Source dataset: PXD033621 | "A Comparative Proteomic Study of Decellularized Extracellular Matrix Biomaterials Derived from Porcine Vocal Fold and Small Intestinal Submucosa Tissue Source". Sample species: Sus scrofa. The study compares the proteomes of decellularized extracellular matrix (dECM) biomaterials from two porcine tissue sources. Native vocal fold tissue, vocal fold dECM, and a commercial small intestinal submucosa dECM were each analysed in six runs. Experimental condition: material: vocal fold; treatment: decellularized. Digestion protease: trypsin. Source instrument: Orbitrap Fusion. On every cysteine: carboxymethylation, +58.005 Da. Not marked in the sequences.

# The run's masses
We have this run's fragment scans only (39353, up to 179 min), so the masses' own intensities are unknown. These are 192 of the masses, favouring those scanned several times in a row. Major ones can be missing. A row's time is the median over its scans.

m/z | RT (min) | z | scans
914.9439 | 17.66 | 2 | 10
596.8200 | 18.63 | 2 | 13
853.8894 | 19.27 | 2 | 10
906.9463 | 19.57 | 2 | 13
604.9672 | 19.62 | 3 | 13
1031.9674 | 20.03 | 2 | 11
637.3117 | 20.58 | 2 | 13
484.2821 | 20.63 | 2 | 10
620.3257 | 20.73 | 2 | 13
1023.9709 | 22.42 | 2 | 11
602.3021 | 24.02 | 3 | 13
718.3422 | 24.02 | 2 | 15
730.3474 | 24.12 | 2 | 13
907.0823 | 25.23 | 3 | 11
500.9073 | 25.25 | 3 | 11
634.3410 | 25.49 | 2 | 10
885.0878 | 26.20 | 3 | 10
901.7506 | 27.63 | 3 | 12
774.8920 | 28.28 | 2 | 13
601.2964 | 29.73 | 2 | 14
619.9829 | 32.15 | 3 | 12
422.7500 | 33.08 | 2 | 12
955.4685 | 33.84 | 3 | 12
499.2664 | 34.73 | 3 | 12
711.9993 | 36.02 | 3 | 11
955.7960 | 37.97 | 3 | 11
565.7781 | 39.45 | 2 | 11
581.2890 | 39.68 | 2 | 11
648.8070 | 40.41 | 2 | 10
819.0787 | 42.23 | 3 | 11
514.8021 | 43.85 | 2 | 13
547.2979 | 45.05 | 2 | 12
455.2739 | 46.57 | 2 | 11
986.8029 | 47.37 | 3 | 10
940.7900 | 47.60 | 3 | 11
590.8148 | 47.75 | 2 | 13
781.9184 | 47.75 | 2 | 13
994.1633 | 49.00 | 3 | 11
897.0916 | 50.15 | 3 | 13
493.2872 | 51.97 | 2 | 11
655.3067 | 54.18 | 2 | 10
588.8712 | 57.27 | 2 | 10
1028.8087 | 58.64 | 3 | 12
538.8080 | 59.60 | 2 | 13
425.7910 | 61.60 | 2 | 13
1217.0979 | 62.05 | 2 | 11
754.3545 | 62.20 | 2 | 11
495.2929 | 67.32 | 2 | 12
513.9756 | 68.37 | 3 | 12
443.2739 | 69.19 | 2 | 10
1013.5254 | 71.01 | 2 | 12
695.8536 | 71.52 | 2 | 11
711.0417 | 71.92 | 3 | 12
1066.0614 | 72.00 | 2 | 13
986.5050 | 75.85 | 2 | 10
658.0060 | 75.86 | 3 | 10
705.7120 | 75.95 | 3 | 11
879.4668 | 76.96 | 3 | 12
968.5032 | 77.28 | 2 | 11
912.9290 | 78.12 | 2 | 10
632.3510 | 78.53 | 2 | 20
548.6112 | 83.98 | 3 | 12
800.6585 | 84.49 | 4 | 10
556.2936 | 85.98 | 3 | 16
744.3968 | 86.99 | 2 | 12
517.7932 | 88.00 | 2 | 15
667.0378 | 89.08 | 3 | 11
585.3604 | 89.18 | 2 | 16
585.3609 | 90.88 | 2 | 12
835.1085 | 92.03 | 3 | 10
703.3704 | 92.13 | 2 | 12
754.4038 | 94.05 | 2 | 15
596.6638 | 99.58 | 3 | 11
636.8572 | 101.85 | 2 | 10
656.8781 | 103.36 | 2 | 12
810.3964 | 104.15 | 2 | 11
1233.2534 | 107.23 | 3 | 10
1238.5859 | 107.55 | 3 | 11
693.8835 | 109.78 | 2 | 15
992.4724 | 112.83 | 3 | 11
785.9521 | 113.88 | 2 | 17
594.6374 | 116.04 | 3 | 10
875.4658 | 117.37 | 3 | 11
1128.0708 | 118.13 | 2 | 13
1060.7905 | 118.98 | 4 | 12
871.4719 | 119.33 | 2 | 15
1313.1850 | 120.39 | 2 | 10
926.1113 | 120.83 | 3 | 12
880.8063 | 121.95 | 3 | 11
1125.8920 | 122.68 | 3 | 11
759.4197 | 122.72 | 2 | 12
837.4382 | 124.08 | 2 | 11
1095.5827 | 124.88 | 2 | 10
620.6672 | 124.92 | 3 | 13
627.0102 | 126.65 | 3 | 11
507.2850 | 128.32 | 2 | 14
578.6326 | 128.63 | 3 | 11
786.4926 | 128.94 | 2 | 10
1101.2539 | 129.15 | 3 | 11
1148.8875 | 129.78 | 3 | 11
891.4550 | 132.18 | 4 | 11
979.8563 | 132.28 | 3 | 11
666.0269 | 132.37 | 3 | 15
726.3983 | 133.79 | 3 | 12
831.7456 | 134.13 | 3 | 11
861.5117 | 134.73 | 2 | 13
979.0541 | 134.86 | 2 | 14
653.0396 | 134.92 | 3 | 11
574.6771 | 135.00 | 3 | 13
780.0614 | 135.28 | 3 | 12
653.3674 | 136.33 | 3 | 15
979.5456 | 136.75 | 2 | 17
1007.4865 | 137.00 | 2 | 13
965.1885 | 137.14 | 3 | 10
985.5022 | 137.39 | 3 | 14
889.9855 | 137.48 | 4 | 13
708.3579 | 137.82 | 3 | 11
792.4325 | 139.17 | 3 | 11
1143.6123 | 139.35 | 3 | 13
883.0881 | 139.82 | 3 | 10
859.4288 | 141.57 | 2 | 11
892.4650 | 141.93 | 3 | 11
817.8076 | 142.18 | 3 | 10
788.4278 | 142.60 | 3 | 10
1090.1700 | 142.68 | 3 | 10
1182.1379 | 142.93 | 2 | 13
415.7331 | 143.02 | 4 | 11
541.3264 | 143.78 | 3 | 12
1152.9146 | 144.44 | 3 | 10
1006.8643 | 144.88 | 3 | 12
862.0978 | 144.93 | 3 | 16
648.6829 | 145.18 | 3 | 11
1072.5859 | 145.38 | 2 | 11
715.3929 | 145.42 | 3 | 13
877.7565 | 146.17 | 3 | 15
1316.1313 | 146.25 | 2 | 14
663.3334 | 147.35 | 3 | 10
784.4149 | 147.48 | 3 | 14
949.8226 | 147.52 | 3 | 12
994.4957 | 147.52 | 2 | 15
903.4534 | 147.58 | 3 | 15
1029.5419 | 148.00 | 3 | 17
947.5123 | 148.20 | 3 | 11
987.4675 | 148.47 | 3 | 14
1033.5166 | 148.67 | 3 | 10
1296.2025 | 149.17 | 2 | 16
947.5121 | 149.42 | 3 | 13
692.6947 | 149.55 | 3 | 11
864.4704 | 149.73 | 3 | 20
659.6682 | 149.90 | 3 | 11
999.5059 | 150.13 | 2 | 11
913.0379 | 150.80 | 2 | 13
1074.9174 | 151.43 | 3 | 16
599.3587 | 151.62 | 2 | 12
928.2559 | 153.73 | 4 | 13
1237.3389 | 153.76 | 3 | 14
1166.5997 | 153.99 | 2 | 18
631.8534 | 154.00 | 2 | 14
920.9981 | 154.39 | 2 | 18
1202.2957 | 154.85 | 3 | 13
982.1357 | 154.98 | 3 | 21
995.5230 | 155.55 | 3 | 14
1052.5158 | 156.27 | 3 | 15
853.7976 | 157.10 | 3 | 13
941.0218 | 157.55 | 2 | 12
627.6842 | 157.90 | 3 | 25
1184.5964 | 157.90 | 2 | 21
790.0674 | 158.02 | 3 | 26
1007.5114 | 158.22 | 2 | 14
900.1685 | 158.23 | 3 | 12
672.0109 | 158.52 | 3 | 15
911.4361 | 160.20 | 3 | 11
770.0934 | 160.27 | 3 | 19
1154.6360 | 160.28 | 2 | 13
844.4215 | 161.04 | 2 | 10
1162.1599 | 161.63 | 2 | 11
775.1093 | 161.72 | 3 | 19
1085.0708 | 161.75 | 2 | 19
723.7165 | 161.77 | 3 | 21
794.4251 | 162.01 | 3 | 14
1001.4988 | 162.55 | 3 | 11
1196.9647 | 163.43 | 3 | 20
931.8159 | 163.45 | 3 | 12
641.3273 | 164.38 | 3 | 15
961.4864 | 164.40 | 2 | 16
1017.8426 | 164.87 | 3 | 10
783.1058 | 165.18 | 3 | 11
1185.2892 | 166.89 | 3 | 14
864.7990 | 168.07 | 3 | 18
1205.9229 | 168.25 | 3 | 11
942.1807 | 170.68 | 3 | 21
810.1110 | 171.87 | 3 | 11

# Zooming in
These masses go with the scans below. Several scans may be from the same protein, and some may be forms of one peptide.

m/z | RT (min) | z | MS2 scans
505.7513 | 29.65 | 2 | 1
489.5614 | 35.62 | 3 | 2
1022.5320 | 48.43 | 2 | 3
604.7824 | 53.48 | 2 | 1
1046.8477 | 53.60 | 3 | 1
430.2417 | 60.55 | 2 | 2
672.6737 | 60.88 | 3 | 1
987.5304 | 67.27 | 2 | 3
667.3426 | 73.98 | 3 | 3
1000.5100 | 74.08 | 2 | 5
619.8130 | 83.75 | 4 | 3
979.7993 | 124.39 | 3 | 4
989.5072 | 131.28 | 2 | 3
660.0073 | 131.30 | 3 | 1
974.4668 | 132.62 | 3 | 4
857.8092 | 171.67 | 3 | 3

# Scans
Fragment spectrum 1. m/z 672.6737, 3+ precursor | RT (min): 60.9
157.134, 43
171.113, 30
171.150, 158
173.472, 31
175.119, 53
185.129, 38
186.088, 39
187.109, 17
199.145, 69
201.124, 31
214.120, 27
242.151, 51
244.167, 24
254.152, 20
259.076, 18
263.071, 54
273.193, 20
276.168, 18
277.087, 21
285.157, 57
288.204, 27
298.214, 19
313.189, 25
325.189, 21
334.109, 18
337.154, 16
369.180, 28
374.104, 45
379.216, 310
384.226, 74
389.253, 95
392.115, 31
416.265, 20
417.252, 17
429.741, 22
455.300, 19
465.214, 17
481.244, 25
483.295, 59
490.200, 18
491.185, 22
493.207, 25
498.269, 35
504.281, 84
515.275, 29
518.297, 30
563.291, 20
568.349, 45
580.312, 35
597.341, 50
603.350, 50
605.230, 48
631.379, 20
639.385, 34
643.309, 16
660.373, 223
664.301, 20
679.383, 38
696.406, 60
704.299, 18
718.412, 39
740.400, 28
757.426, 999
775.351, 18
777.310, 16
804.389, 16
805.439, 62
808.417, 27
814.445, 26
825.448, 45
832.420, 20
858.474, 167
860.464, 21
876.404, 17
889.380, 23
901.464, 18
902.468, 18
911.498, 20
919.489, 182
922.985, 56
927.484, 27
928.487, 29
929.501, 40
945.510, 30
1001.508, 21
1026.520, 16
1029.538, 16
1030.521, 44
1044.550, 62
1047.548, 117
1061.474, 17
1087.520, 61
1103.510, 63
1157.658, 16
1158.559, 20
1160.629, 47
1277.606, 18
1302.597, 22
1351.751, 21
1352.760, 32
Matched peaks:
m/z 175.119: y1 +R
m/z 276.168: y2 +T
m/z 389.253: y3 +L
m/z 504.281: y4 +D
m/z 603.350: y5 +V
m/z 660.373: y6 +G
m/z 757.426: y7 +P
m/z 379.216: y7(2+)
m/z 858.474: y8 +T
m/z 429.741: y8(2+)
m/z 199.145: b2 +VV
m/z 384.226: b4 +GQ
m/z 483.295: b5 +V
m/z 597.341: b6 +N
m/z 696.406: b7 +V
m/z 825.448: b8 +E
m/z 1087.520: b10 +M[Oxidation]D
m/z 1158.559: b11 +A
m/z 740.400: y7-17
m/z 911.498: y9-18
m/z 1026.520: y10-18
m/z 1302.597: y12-18
m/z 580.312: b6-17
m/z 679.383: b7-17
m/z 171.150: a2
m/z 455.300: a5
m/z 186.088: internal GQ
m/z 214.120: internal VN
m/z 254.152: internal PGV
m/z 259.076: internal EM[Oxidation]-18
m/z 263.071: internal M[Oxidation]D
m/z 277.087: internal EM[Oxidation]
m/z 285.157: internal VGQ
m/z 313.189: internal VNV
m/z 334.109: internal M[Oxidation]DA
m/z 369.180: internal PGVD
m/z 374.104: internal EM[Oxidation]D-18
m/z 392.115: internal EM[Oxidation]D
m/z 490.200: internal NVEM[Oxidation]
m/z 491.185: internal VEM[Oxidation]D
ID: VVGQVNVEM[Oxidation]DATPGVDLTR 0.99
Protein: Keratin 19 (KRT19, A0A8D1DHP1) (or a close relative)

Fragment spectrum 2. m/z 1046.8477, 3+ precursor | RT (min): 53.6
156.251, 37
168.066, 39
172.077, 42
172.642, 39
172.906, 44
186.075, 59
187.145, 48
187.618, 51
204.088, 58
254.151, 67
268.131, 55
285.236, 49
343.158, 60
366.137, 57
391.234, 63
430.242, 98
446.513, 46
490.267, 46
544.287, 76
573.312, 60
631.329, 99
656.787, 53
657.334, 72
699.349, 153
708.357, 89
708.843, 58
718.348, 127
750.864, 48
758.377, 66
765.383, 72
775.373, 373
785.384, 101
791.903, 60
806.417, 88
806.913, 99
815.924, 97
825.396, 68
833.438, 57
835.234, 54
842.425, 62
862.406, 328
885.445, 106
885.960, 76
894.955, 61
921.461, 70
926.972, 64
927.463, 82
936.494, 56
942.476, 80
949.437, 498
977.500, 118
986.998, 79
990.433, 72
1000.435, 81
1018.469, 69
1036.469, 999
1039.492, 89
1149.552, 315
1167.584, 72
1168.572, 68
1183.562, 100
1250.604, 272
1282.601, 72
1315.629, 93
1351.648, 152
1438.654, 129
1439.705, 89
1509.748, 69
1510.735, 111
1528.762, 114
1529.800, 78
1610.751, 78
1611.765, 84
Matched peaks:
m/z 430.242: y4
m/z 544.287: y5 +N
m/z 718.348: y7 +SS
m/z 775.373: y8 +G
m/z 862.406: y9 +S
m/z 949.437: y10 +S
m/z 1036.469: y11 +S
m/z 1149.552: y12 +I
m/z 1250.604: y13 +T
m/z 1351.648: y14 +T
m/z 1610.751: y17 +TAS
m/z 490.267: b5
m/z 708.357: b15(2+)
m/z 1528.762: b16 +I
m/z 1018.469: y11-18
m/z 254.151: b3-18
m/z 573.312: b6-18
m/z 699.349: b15-18(2+)
m/z 806.417: b17-18(2+)
m/z 806.913: b17-17(2+)
m/z 842.425: b18-17(2+)
m/z 885.445: b19-18(2+)
m/z 986.998: b21-17(2+)
m/z 187.145: a2
m/z 1611.765: y17 isotope
ID: LTGFATGGNVTHSATITASTTISSSGSSNGPTR 0.90
Protein: Keratin 19 (KRT19, A0A8D1DHP1) (or a close relative)

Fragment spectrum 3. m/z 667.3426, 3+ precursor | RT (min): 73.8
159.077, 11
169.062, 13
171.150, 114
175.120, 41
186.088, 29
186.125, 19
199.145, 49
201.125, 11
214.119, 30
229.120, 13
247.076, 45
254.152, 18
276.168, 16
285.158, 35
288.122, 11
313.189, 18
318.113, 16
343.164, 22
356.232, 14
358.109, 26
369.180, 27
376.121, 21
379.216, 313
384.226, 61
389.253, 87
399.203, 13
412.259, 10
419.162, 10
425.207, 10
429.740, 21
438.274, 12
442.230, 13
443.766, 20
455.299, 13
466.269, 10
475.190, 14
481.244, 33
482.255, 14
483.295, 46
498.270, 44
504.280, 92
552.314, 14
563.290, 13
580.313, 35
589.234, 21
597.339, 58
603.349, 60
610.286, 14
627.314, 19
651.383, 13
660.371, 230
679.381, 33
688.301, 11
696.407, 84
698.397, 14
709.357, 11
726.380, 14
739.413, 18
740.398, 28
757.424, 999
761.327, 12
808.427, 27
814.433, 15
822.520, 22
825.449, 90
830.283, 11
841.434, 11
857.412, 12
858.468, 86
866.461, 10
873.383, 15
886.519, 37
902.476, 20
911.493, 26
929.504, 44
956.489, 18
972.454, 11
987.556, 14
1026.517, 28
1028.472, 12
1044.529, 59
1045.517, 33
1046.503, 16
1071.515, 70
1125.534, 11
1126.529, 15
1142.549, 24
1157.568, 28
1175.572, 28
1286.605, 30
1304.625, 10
Against scan 1, the neutral mass is about 15.99 Da lighter. Shared peaks include scan 1's y3, y4, y5, y6, y7, y7(2+), y8 and y8(2+). Moved by the same mass: that scan's b10 to 1071.515, b11 to 1142.549.
Matched peaks:
m/z 175.120: y1 +R
m/z 276.168: y2 +T
m/z 389.253: y3 +L
m/z 504.280: y4 +D
m/z 603.349: y5 +V
m/z 660.371: y6 +G
m/z 757.424: y7 +P
m/z 379.216: y7(2+)
m/z 858.468: y8 +T
m/z 429.740: y8(2+)
m/z 929.504: y9 +A
m/z 1044.529: y10 +D
m/z 1175.572: y11 +M
m/z 1304.625: y12 +E
m/z 199.145: b2 +VV
m/z 384.226: b4 +GQ
m/z 483.295: b5 +V
m/z 597.339: b6 +N
m/z 696.407: b7 +V
m/z 825.449: b8 +E
m/z 956.489: b9 +M
m/z 1071.515: b10 +D
m/z 1142.549: b11 +A
m/z 186.125: y3-18(2+)
m/z 739.413: y7-18
m/z 740.398: y7-17
m/z 911.493: y9-18
m/z 1026.517: y10-18
m/z 1157.568: y11-18
m/z 1286.605: y12-18
m/z 466.269: b5-17
m/z 580.313: b6-17
m/z 679.381: b7-17
m/z 808.427: b8-17
m/z 1125.534: b11-17
m/z 171.150: a2
m/z 356.232: a4
m/z 455.299: a5
m/z 186.088: internal GQ
m/z 201.125: internal VE-28
m/z 214.119: internal VN
m/z 229.120: internal VE
m/z 247.076: internal MD
m/z 254.152: internal PGV
m/z 285.158: internal VGQ
m/z 288.122: internal DAT
m/z 313.189: internal VNV
m/z 318.113: internal MDA
m/z 343.164: internal NVE
m/z 358.109: internal EMD-18
m/z 369.180: internal PGVD
m/z 376.121: internal EMD
m/z 399.203: internal GQVN
m/z 419.162: internal MDAT
m/z 442.230: internal VNVE
m/z 475.190: internal VEMD
m/z 1126.529: b11-17 isotope
ID: VVGQVNVEMDATPGVDLTR 0.99
Protein: Keratin 19 (KRT19, A0A8D1DHP1) (or a close relative)

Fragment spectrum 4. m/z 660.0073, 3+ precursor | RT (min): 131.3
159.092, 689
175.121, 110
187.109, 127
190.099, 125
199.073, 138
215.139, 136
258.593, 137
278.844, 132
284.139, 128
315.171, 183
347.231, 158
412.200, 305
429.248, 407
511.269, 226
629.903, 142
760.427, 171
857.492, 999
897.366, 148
Matched peaks:
m/z 347.231: y3 +LSK
m/z 760.427: y6 +WQV
m/z 857.492: y7 +P
m/z 429.248: y7(2+)
m/z 315.171: b3 +NSL
m/z 215.139: y4-17(2+)
m/z 187.109: internal SV
m/z 284.139: internal WP
m/z 412.200: internal PWQ
m/z 511.269: internal PWQV
m/z 159.092: W immonium
ID: NSLFGSVETWPWQVLSK 0.90
Protein: Heme-binding protein 1 (HEBP1, Q5ISC6)

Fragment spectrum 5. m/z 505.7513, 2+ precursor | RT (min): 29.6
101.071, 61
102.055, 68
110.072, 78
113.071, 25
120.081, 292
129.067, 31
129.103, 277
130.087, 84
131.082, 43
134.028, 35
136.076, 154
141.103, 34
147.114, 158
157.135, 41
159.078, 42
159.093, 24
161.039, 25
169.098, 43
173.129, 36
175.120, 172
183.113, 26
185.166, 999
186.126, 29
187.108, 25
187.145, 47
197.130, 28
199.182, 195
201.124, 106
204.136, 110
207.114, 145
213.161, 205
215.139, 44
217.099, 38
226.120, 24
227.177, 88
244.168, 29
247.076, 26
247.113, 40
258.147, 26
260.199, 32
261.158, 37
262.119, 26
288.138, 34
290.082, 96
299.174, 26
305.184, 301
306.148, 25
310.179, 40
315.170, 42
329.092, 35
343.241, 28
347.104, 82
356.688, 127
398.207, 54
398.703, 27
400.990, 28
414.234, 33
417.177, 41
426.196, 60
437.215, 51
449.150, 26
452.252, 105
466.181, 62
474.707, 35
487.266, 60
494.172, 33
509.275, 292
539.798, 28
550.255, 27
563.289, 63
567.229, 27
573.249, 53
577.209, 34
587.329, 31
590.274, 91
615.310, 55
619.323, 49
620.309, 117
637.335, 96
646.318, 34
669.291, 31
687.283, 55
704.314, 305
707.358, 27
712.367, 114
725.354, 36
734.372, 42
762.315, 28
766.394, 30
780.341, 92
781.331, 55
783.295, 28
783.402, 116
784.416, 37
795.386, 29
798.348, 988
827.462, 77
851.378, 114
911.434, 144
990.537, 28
Matched peaks:
m/z 147.114: y1 +K
m/z 204.136: y2 +G
m/z 305.184: y3 +T
m/z 452.252: y4 +F
m/z 509.275: y5 +G
m/z 637.335: y6 +Q
m/z 798.348: y7 +C
m/z 911.434: y8 +I
m/z 213.161: b2 +VI
m/z 129.103: y1-18
m/z 130.087: y1-17
m/z 186.126: y2-18
m/z 187.108: y2-17
m/z 619.323: y6-18
m/z 620.309: y6-17
m/z 780.341: y7-18
m/z 781.331: y7-17
m/z 185.166: a2
m/z 131.082: internal TG-28
m/z 159.078: internal TG
m/z 288.138: internal GFT-18
m/z 290.082: internal CQ
m/z 306.148: internal GFT
m/z 347.104: internal CQG
m/z 494.172: internal CQGF
m/z 101.071: Q immonium
m/z 120.081: F immonium
ID: VICQGFTGK 0.99
Protein: Succinate--CoA ligase [ADP/GDP-forming] subunit alpha, mitochondrial (SUCLG1, O19069)

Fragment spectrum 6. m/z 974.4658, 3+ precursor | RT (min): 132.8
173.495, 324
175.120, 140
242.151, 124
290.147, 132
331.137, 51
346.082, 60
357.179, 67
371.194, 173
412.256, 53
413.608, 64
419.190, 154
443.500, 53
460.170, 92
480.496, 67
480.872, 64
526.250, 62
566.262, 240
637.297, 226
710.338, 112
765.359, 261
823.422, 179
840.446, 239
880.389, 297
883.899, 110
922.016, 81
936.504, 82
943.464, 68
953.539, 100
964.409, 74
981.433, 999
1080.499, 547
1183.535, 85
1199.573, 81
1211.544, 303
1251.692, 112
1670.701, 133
Matched peaks:
m/z 175.120: y1 +R
m/z 290.147: y2 +D
m/z 419.190: y3 +E
m/z 566.262: y4 +F
m/z 637.297: y5 +A
m/z 765.359: y6 +Q
m/z 880.389: y7 +D
m/z 981.433: y8 +T
m/z 1080.499: y9 +V
m/z 1211.544: y10 +M
m/z 1670.701: y15
m/z 242.151: b2 +LQ
m/z 371.194: b3 +E
m/z 840.446: b7
m/z 953.539: b8 +I
m/z 1251.692: b11 +ANL
m/z 964.409: y8-17
m/z 710.338: b6-17
m/z 823.422: b7-17
m/z 936.504: b8-17
m/z 357.179: internal LEN
m/z 412.256: internal NLIA
ID: LQELENLIANLGTGDEMVTDQAFEDR 0.99
Protein: Laminin subunit gamma-1 (LAMC1, A0A8D0REQ7)

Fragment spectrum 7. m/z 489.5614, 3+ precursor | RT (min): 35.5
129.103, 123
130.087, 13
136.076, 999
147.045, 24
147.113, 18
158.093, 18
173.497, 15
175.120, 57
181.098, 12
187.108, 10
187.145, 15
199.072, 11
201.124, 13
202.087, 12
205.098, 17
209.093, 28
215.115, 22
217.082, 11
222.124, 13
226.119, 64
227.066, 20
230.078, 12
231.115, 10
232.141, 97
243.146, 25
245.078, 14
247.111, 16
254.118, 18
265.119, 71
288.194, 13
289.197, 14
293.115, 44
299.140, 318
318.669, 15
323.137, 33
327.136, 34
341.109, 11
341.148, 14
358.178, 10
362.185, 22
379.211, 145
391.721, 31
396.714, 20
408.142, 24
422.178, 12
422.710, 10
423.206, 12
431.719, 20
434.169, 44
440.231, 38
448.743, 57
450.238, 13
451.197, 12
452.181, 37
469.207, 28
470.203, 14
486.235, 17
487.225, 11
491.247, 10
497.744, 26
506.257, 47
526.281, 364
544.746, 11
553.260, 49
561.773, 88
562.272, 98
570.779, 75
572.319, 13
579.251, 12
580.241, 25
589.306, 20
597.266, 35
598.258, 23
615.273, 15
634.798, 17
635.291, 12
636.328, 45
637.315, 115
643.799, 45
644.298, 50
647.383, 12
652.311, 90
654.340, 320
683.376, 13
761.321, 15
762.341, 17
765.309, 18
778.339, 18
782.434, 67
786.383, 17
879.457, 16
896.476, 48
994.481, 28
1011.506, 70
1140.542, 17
Matched peaks:
m/z 175.120: y1 +R
m/z 232.141: y2 +G
m/z 379.211: y3 +F
m/z 526.281: y4 +F
m/z 654.340: y5 +Q
m/z 782.434: y6 +K
m/z 391.721: y6(2+)
m/z 896.476: y7 +N
m/z 448.743: y7(2+)
m/z 1011.506: y8 +D
m/z 506.257: y8(2+)
m/z 1140.542: y9 +E
m/z 570.779: y9(2+)
m/z 652.311: y10(2+) +Y
m/z 327.136: b2 +YY
m/z 544.746: b8(2+)
m/z 158.093: y1-17
m/z 215.115: y2-17
m/z 362.185: y3-17
m/z 637.315: y5-17
m/z 879.457: y7-17
m/z 440.231: y7-17(2+)
m/z 994.481: y8-17
m/z 497.744: y8-17(2+)
m/z 561.773: y9-18(2+)
m/z 643.799: y10-17(2+)
m/z 299.140: a2
m/z 205.098: internal FG
m/z 217.082: internal ED-28
m/z 227.066: internal ED-18
m/z 230.078: internal DN
m/z 243.146: internal NK
m/z 245.078: internal ED
m/z 265.119: internal YE-28
m/z 293.115: internal YE
m/z 408.142: internal YED
m/z 423.206: internal QFF
m/z 486.235: internal DNKQ
m/z 136.076: Y immonium
m/z 562.272: y9-18(2+) isotope
m/z 644.298: y10-17(2+) isotope
ID: YYEDNKQFFGR 0.99
Protein: NADH dehydrogenase [ubiquinone] 1 alpha subcomplex subunit 12 (NDUFA12, A0A4X1SJF2)

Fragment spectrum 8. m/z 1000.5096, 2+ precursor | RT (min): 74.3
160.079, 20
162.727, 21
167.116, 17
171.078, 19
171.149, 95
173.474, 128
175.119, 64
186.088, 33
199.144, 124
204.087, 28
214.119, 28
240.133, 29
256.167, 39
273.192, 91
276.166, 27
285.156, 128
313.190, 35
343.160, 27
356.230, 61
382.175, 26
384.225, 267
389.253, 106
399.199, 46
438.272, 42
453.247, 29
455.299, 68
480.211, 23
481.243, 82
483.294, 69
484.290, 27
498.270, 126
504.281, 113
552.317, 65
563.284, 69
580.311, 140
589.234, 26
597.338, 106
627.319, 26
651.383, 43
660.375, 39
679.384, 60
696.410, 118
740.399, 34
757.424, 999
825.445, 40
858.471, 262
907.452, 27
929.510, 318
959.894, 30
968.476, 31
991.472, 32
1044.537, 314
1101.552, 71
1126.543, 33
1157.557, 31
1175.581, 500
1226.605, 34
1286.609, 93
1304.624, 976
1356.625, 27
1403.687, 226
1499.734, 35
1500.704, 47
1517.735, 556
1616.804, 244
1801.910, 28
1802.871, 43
The same neutral mass as scan 3, at another charge. Shared peaks include that scan's y4, y6, y7, y8, y9, y10, y11 and y12.
Matched peaks:
m/z 175.119: y1 +R
m/z 276.166: y2 +T
m/z 389.253: y3 +L
m/z 504.281: y4 +D
m/z 660.375: y6 +GV
m/z 757.424: y7 +P
m/z 858.471: y8 +T
m/z 929.510: y9 +A
m/z 1044.537: y10 +D
m/z 1175.581: y11 +M
m/z 1304.624: y12 +E
m/z 1403.687: y13 +V
m/z 1517.735: y14 +N
m/z 1616.804: y15 +V
m/z 199.144: b2 +VV
m/z 256.167: b3 +G
m/z 384.225: b4 +Q
m/z 483.294: b5 +V
m/z 597.338: b6 +N
m/z 696.410: b7 +V
m/z 825.445: b8 +E
m/z 740.399: y7-17
m/z 1157.557: y11-18
m/z 1286.609: y12-18
m/z 1499.734: y14-18
m/z 1500.704: y14-17
m/z 580.311: b6-17
m/z 679.384: b7-17
m/z 171.149: a2
m/z 356.230: a4
m/z 455.299: a5
m/z 186.088: internal GQ
m/z 214.119: internal VN
m/z 285.156: internal VGQ
m/z 313.190: internal VNV
m/z 343.160: internal NVE
m/z 399.199: internal GQVN
ID: VVGQVNVEMDATPGVDLTR 0.99
Protein: Keratin 19 (KRT19, A0A8D1DHP1) (or a close relative)

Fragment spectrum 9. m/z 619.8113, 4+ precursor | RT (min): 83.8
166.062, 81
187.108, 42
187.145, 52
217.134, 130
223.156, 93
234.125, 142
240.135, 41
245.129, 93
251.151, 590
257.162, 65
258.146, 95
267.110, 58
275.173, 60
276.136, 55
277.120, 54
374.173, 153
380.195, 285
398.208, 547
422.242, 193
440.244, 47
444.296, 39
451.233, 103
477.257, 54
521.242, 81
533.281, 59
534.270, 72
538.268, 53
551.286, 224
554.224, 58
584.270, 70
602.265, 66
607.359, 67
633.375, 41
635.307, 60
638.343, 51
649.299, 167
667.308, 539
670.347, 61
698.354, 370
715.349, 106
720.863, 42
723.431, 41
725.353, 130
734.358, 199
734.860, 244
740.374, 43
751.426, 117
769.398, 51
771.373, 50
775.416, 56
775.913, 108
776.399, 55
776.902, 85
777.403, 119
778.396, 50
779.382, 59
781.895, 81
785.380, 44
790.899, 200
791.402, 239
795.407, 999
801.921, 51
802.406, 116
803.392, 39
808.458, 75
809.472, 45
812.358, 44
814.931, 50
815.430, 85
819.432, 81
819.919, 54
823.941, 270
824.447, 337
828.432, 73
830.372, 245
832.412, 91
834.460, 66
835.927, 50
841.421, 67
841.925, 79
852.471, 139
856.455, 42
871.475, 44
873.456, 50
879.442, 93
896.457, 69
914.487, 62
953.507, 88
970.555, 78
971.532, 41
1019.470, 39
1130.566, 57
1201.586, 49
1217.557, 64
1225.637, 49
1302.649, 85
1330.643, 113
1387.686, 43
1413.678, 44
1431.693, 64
Matched peaks:
m/z 275.173: y2 +QK
m/z 422.242: y3 +F
m/z 551.286: y4 +E
m/z 698.354: y5 +F
m/z 795.407: y6 +P
m/z 398.208: y6(2+)
m/z 896.457: y7 +T
m/z 775.416: y12(2+)
m/z 823.941: y13(2+) +P
m/z 251.151: b2 +LH
m/z 380.195: b3 +E
m/z 451.233: b4 +A
m/z 667.308: b6 +TD
m/z 830.372: b7 +Y
m/z 635.307: b10(2+) +PWR
m/z 734.358: b12(2+) +PT
m/z 790.899: b13(2+) +L
m/z 841.421: b14(2+) +T
m/z 257.162: y2-18
m/z 258.146: y2-17
m/z 777.403: y6-18
m/z 814.931: y13-18(2+)
m/z 815.430: y13-17(2+)
m/z 534.270: b5-18
m/z 649.299: b6-18
m/z 812.358: b7-18
m/z 725.353: b12-18(2+)
m/z 781.895: b13-18(2+)
m/z 832.412: b14-18(2+)
m/z 223.156: a2
m/z 217.134: internal PF-28
m/z 245.129: internal PF
m/z 267.110: internal HE
m/z 276.136: internal FQ
m/z 277.120: internal FE
m/z 374.173: internal PFE
m/z 440.244: internal PWR
m/z 521.242: internal PFEF
m/z 638.343: internal PWRPT
m/z 751.426: internal PWRPTL
m/z 734.860: b12(2+) isotope
m/z 791.402: b13(2+) isotope
m/z 824.447: y13(2+) isotope
m/z 841.925: b14(2+) isotope
ID: LHEATDYPWRPTLTPFEFQK 0.99
Protein: Laminin subunit gamma-1 (LAMC1, A0A8D0REQ7)

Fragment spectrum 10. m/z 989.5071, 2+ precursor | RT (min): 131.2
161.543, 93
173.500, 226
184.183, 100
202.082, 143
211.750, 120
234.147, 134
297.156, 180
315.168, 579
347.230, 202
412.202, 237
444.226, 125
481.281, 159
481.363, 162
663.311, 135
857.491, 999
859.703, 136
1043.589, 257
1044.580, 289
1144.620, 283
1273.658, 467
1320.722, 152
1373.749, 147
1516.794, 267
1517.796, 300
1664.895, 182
The same neutral mass as scan 4, at another charge and at about the same time. The peaks in common include that scan's b3, y3 and y7.
Matched peaks:
m/z 234.147: y2 +SK
m/z 347.230: y3 +L
m/z 857.491: y7
m/z 1144.620: y9 +TW
m/z 1273.658: y10 +E
m/z 1516.794: y13 +GSV
m/z 202.082: b2 +NS
m/z 315.168: b3 +L
m/z 297.156: b3-18
m/z 444.226: b4-18
m/z 412.202: internal PWQ
m/z 1517.796: y13 isotope
ID: NSLFGSVETWPWQVLSK 0.99
Protein: Heme-binding protein 1 (HEBP1, Q5ISC6)

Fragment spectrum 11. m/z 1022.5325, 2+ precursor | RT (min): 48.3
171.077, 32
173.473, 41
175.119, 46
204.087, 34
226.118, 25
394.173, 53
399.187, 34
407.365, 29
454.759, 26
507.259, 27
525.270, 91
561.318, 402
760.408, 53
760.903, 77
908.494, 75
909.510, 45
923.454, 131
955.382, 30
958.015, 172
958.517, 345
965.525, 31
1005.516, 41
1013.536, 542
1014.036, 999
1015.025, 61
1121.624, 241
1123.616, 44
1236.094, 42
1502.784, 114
Matched peaks: -
ID: no peptide assigned

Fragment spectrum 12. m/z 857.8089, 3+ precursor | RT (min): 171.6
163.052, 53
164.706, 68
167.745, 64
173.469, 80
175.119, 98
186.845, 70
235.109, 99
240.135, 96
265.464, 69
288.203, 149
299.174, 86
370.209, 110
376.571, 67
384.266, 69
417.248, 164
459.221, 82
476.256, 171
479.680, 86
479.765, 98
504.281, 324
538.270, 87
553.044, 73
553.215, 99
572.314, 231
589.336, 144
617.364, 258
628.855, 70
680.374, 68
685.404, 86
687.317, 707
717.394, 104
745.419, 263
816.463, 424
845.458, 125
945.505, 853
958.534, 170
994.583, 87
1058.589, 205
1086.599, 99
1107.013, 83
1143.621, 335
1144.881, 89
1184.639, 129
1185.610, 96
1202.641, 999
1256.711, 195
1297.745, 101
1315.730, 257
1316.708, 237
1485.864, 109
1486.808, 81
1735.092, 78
Matched peaks:
m/z 175.119: y1 +R
m/z 288.203: y2 +L
m/z 417.248: y3 +E
m/z 504.281: y4 +S
m/z 617.364: y5 +L
m/z 745.419: y6 +Q
m/z 816.463: y7 +A
m/z 945.505: y8 +E
m/z 1058.589: y9 +I
m/z 1202.641: y11 +GS
m/z 1315.730: y12 +I
m/z 235.109: b2 +YA
m/z 476.256: b4 +LQ
m/z 589.336: b5 +L
m/z 717.394: b6 +Q
m/z 845.458: b7 +Q
m/z 958.534: b8 +I
m/z 1086.599: b9 +Q
m/z 1143.621: b10 +G
m/z 1256.711: b11 +L
m/z 1184.639: y11-18
m/z 1185.610: y11-17
m/z 459.221: b4-17
m/z 572.314: b5-17
m/z 299.174: internal IQG
m/z 370.209: internal QLQ
ID: YALQLQQIQGLIGSIEAQLSELR 0.99
Protein: Keratin 19 (KRT19, A0A8D1DHP1) (or a close relative)

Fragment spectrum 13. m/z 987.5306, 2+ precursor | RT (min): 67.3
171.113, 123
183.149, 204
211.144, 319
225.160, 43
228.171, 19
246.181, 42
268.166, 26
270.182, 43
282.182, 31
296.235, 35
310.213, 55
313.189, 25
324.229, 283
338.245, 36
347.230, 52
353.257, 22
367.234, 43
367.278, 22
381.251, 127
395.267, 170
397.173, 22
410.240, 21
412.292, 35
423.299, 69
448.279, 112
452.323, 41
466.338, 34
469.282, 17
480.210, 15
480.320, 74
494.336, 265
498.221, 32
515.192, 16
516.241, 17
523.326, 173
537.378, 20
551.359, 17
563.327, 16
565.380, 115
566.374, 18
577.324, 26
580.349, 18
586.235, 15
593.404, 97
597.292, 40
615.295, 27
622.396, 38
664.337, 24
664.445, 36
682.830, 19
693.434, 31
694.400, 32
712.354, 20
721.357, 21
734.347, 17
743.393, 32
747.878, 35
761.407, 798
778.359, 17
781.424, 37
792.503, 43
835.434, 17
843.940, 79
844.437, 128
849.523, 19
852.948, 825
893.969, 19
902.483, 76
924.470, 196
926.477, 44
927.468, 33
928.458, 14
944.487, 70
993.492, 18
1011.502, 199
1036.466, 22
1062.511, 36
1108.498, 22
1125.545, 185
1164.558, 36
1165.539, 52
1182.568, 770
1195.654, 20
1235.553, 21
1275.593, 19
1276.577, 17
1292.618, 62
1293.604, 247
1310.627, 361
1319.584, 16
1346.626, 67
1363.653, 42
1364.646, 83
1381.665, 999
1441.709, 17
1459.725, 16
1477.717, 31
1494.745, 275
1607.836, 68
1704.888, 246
Matched peaks:
m/z 246.181: y2 +VK
m/z 347.230: y3 +T
m/z 448.279: y4 +T
m/z 577.324: y5 +E
m/z 761.407: y7 +PS
m/z 924.470: y8 +Y
m/z 1011.502: y9 +S
m/z 1125.545: y10 +N
m/z 1182.568: y11 +G
m/z 1310.627: y12 +Q
m/z 1381.665: y13 +A
m/z 1494.745: y14 +I
m/z 747.878: y14(2+)
m/z 1607.836: y15 +L
m/z 1704.888: y16 +P
m/z 852.948: y16(2+)
m/z 902.483: y17(2+) +V
m/z 171.113: b2 +VA
m/z 270.182: b3 +V
m/z 367.234: b4 +P
m/z 480.320: b5 +L
m/z 593.404: b6 +I
m/z 664.445: b7 +A
m/z 792.503: b8 +Q
m/z 849.523: b9 +G
m/z 228.171: y2-18
m/z 743.393: y7-18
m/z 993.492: y9-18
m/z 1164.558: y11-18
m/z 1165.539: y11-17
m/z 1292.618: y12-18
m/z 1293.604: y12-17
m/z 1363.653: y13-18
m/z 1364.646: y13-17
m/z 1477.717: y14-17
m/z 843.940: y16-18(2+)
m/z 844.437: y16-17(2+)
m/z 893.969: y17-17(2+)
m/z 1195.654: b12-18
m/z 452.323: a5
m/z 183.149: internal PL-28
m/z 211.144: internal PL
m/z 268.166: internal AVP
m/z 310.213: internal VPL
m/z 313.189: internal IAQ
m/z 324.229: internal PLI
m/z 381.251: internal AVPL
m/z 395.267: internal PLIA
m/z 423.299: internal VPLI
m/z 523.326: internal PLIAQ
m/z 580.349: internal PLIAQG
ID: VAVPLIAQGNSYPSETTVK 0.99
Protein: Laminin subunit gamma-1 (LAMC1, A0A8D0REQ7)

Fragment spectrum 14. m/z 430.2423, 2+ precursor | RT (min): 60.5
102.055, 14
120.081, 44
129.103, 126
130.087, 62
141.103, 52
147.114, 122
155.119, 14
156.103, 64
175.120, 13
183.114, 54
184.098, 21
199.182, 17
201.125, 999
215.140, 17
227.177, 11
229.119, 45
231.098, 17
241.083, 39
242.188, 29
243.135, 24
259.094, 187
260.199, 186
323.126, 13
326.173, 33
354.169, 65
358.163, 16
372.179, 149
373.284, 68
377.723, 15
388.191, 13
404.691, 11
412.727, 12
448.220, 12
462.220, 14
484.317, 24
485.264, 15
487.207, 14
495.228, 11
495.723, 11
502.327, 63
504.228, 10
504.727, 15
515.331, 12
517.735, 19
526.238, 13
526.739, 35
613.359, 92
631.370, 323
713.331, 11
Matched peaks:
m/z 147.114: y1 +K
m/z 260.199: y2 +L
m/z 373.284: y3 +I
m/z 502.327: y4 +E
m/z 631.370: y5 +E
m/z 229.119: b2 +DI
m/z 358.163: b3 +E
m/z 487.207: b4 +E
m/z 129.103: y1-18
m/z 130.087: y1-17
m/z 242.188: y2-18
m/z 484.317: y4-18
m/z 613.359: y5-18
m/z 201.125: a2
m/z 199.182: internal IL-28
m/z 215.140: internal IE-28
m/z 227.177: internal IL
m/z 231.098: internal EE-28
m/z 241.083: internal EE-18
m/z 243.135: internal IE
m/z 259.094: internal EE
m/z 354.169: internal IEE-18
m/z 372.179: internal IEE
m/z 485.264: internal IEEI
m/z 102.055: E immonium
ID: DIEEILK 0.90 or DLEELLK 0.05
Protein: Laminin subunit gamma-1 (LAMC1, A0A8D0REQ7)

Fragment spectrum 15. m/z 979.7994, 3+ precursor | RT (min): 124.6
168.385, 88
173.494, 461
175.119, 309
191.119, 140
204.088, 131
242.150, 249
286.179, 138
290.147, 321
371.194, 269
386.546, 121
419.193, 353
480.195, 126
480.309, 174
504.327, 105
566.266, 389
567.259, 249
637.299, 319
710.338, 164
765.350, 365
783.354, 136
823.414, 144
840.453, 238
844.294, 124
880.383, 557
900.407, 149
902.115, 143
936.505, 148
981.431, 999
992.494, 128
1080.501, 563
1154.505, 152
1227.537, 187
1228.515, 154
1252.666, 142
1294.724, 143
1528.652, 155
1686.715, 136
Compared with scan 6, the neutral mass is about 16.00 Da heavier. Recurring here: scan 6's y2, y3, y4, y5, y6, y7, y8 and y9. Shifted by that mass: that scan's y10 to 1227.537, y15 to 1686.715.
Matched peaks:
m/z 175.119: y1 +R
m/z 290.147: y2 +D
m/z 419.193: y3 +E
m/z 566.266: y4 +F
m/z 637.299: y5 +A
m/z 765.350: y6 +Q
m/z 880.383: y7 +D
m/z 981.431: y8 +T
m/z 1080.501: y9 +V
m/z 1227.537: y10 +M[Oxidation]
m/z 1528.652: y13 +GDE
m/z 1686.715: y15 +GT
m/z 900.407: y16(2+) +L
m/z 242.150: b2 +LQ
m/z 371.194: b3 +E
m/z 840.453: b7
m/z 710.338: b6-17
m/z 823.414: b7-17
m/z 936.505: b8-17
ID: LQELENLIANLGTGDEM[Oxidation]VTDQAFEDR 0.99
Protein: Laminin subunit gamma-1 (LAMC1, A0A8D0REQ7)

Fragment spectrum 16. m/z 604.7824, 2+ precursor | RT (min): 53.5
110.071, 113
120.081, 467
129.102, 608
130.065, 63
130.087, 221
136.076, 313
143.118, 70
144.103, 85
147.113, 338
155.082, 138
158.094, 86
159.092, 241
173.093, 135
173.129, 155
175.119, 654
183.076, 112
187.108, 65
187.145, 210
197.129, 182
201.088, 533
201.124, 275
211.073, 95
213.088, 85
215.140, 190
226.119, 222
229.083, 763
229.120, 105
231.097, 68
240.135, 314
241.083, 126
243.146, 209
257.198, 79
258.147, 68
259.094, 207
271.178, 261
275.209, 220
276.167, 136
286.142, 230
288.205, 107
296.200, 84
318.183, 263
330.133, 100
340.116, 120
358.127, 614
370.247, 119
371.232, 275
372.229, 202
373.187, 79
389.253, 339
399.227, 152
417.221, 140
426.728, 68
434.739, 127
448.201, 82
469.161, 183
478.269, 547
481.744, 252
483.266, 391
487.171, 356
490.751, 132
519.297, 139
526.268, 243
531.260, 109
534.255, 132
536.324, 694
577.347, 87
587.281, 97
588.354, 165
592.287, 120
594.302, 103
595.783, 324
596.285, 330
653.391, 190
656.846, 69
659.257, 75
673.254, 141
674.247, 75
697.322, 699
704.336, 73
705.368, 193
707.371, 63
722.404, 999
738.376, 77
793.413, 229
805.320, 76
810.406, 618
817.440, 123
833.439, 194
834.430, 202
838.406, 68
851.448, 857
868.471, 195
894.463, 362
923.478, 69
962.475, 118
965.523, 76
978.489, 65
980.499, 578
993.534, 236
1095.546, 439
Matched peaks:
m/z 147.113: y1 +K
m/z 275.209: y2 +K
m/z 389.253: y3 +N
m/z 536.324: y4 +F
m/z 722.404: y5 +W
m/z 851.448: y6 +E
m/z 980.499: y7 +E
m/z 490.751: y7(2+)
m/z 526.268: y8(2+) +A
m/z 229.083: b2 +[Formyl]-EA
m/z 358.127: b3 +E
m/z 487.171: b4 +E
m/z 673.254: b5 +W
m/z 129.102: y1-18
m/z 130.087: y1-17
m/z 257.198: y2-18
m/z 372.229: y3-17
m/z 519.297: y4-17
m/z 833.439: y6-18
m/z 417.221: y6-18(2+)
m/z 962.475: y7-18
m/z 481.744: y7-18(2+)
m/z 211.073: b2-18
m/z 340.116: b3-18
m/z 469.161: b4-18
m/z 201.088: a2
m/z 330.133: a3
m/z 595.783: precursor-18(2+)
m/z 231.097: internal EE-28
m/z 241.083: internal EE-18
m/z 243.146: internal NK
m/z 259.094: internal EE
m/z 448.201: internal WFN
m/z 120.081: F immonium
m/z 159.092: W immonium
m/z 596.285: precursor-18(2+) isotope
ID: [Formyl]-EAEEWFNKK 0.90
Protein: Keratin 19 (KRT19, A0A8D1DHP1) (or a close relative)

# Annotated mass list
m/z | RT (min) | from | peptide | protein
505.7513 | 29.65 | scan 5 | VICQGFTGK | SUCLG1
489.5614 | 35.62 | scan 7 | YYEDNKQFFGR | NDUFA12
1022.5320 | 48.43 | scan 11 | unknown | -
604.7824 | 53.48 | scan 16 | [Formyl]-EAEEWFNKK | KRT19 (or a close relative)
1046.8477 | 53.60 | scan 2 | LTGFATGGNVTHSATITASTTISSSGSSNGPTR | KRT19 (or a close relative)
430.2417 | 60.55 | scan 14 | DIEEILK | LAMC1
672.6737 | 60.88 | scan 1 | VVGQVNVEM[Oxidation]DATPGVDLTR | KRT19 (or a close relative)
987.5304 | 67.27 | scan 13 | VAVPLIAQGNSYPSETTVK | LAMC1
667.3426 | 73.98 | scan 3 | VVGQVNVEMDATPGVDLTR | KRT19 (or a close relative)
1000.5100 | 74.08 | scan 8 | VVGQVNVEMDATPGVDLTR | KRT19 (or a close relative)
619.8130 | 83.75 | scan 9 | LHEATDYPWRPTLTPFEFQK | LAMC1
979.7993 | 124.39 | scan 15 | LQELENLIANLGTGDEM[Oxidation]VTDQAFEDR | LAMC1
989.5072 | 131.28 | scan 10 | NSLFGSVETWPWQVLSK | HEBP1
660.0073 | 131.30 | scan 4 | NSLFGSVETWPWQVLSK | HEBP1
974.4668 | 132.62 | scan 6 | LQELENLIANLGTGDEMVTDQAFEDR | LAMC1
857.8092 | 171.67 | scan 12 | YALQLQQIQGLIGSIEAQLSELR | KRT19 (or a close relative)

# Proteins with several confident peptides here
- Scans 1, 2, 3, 8, 12 and 16: 4 peptides of Keratin 19 (KRT19, A0A8D1DHP1). These scans cover residues 252-270, 289-297, 354-376 and 414-446 of its 454 residues.
- Scans 6, 9, 13, 14 and 15: 4 peptides of Laminin subunit gamma-1 (LAMC1, A0A8D0REQ7). These scans cover residues 603-621, 626-645, 1048-1073 and 1577-1583 of its 1608 residues.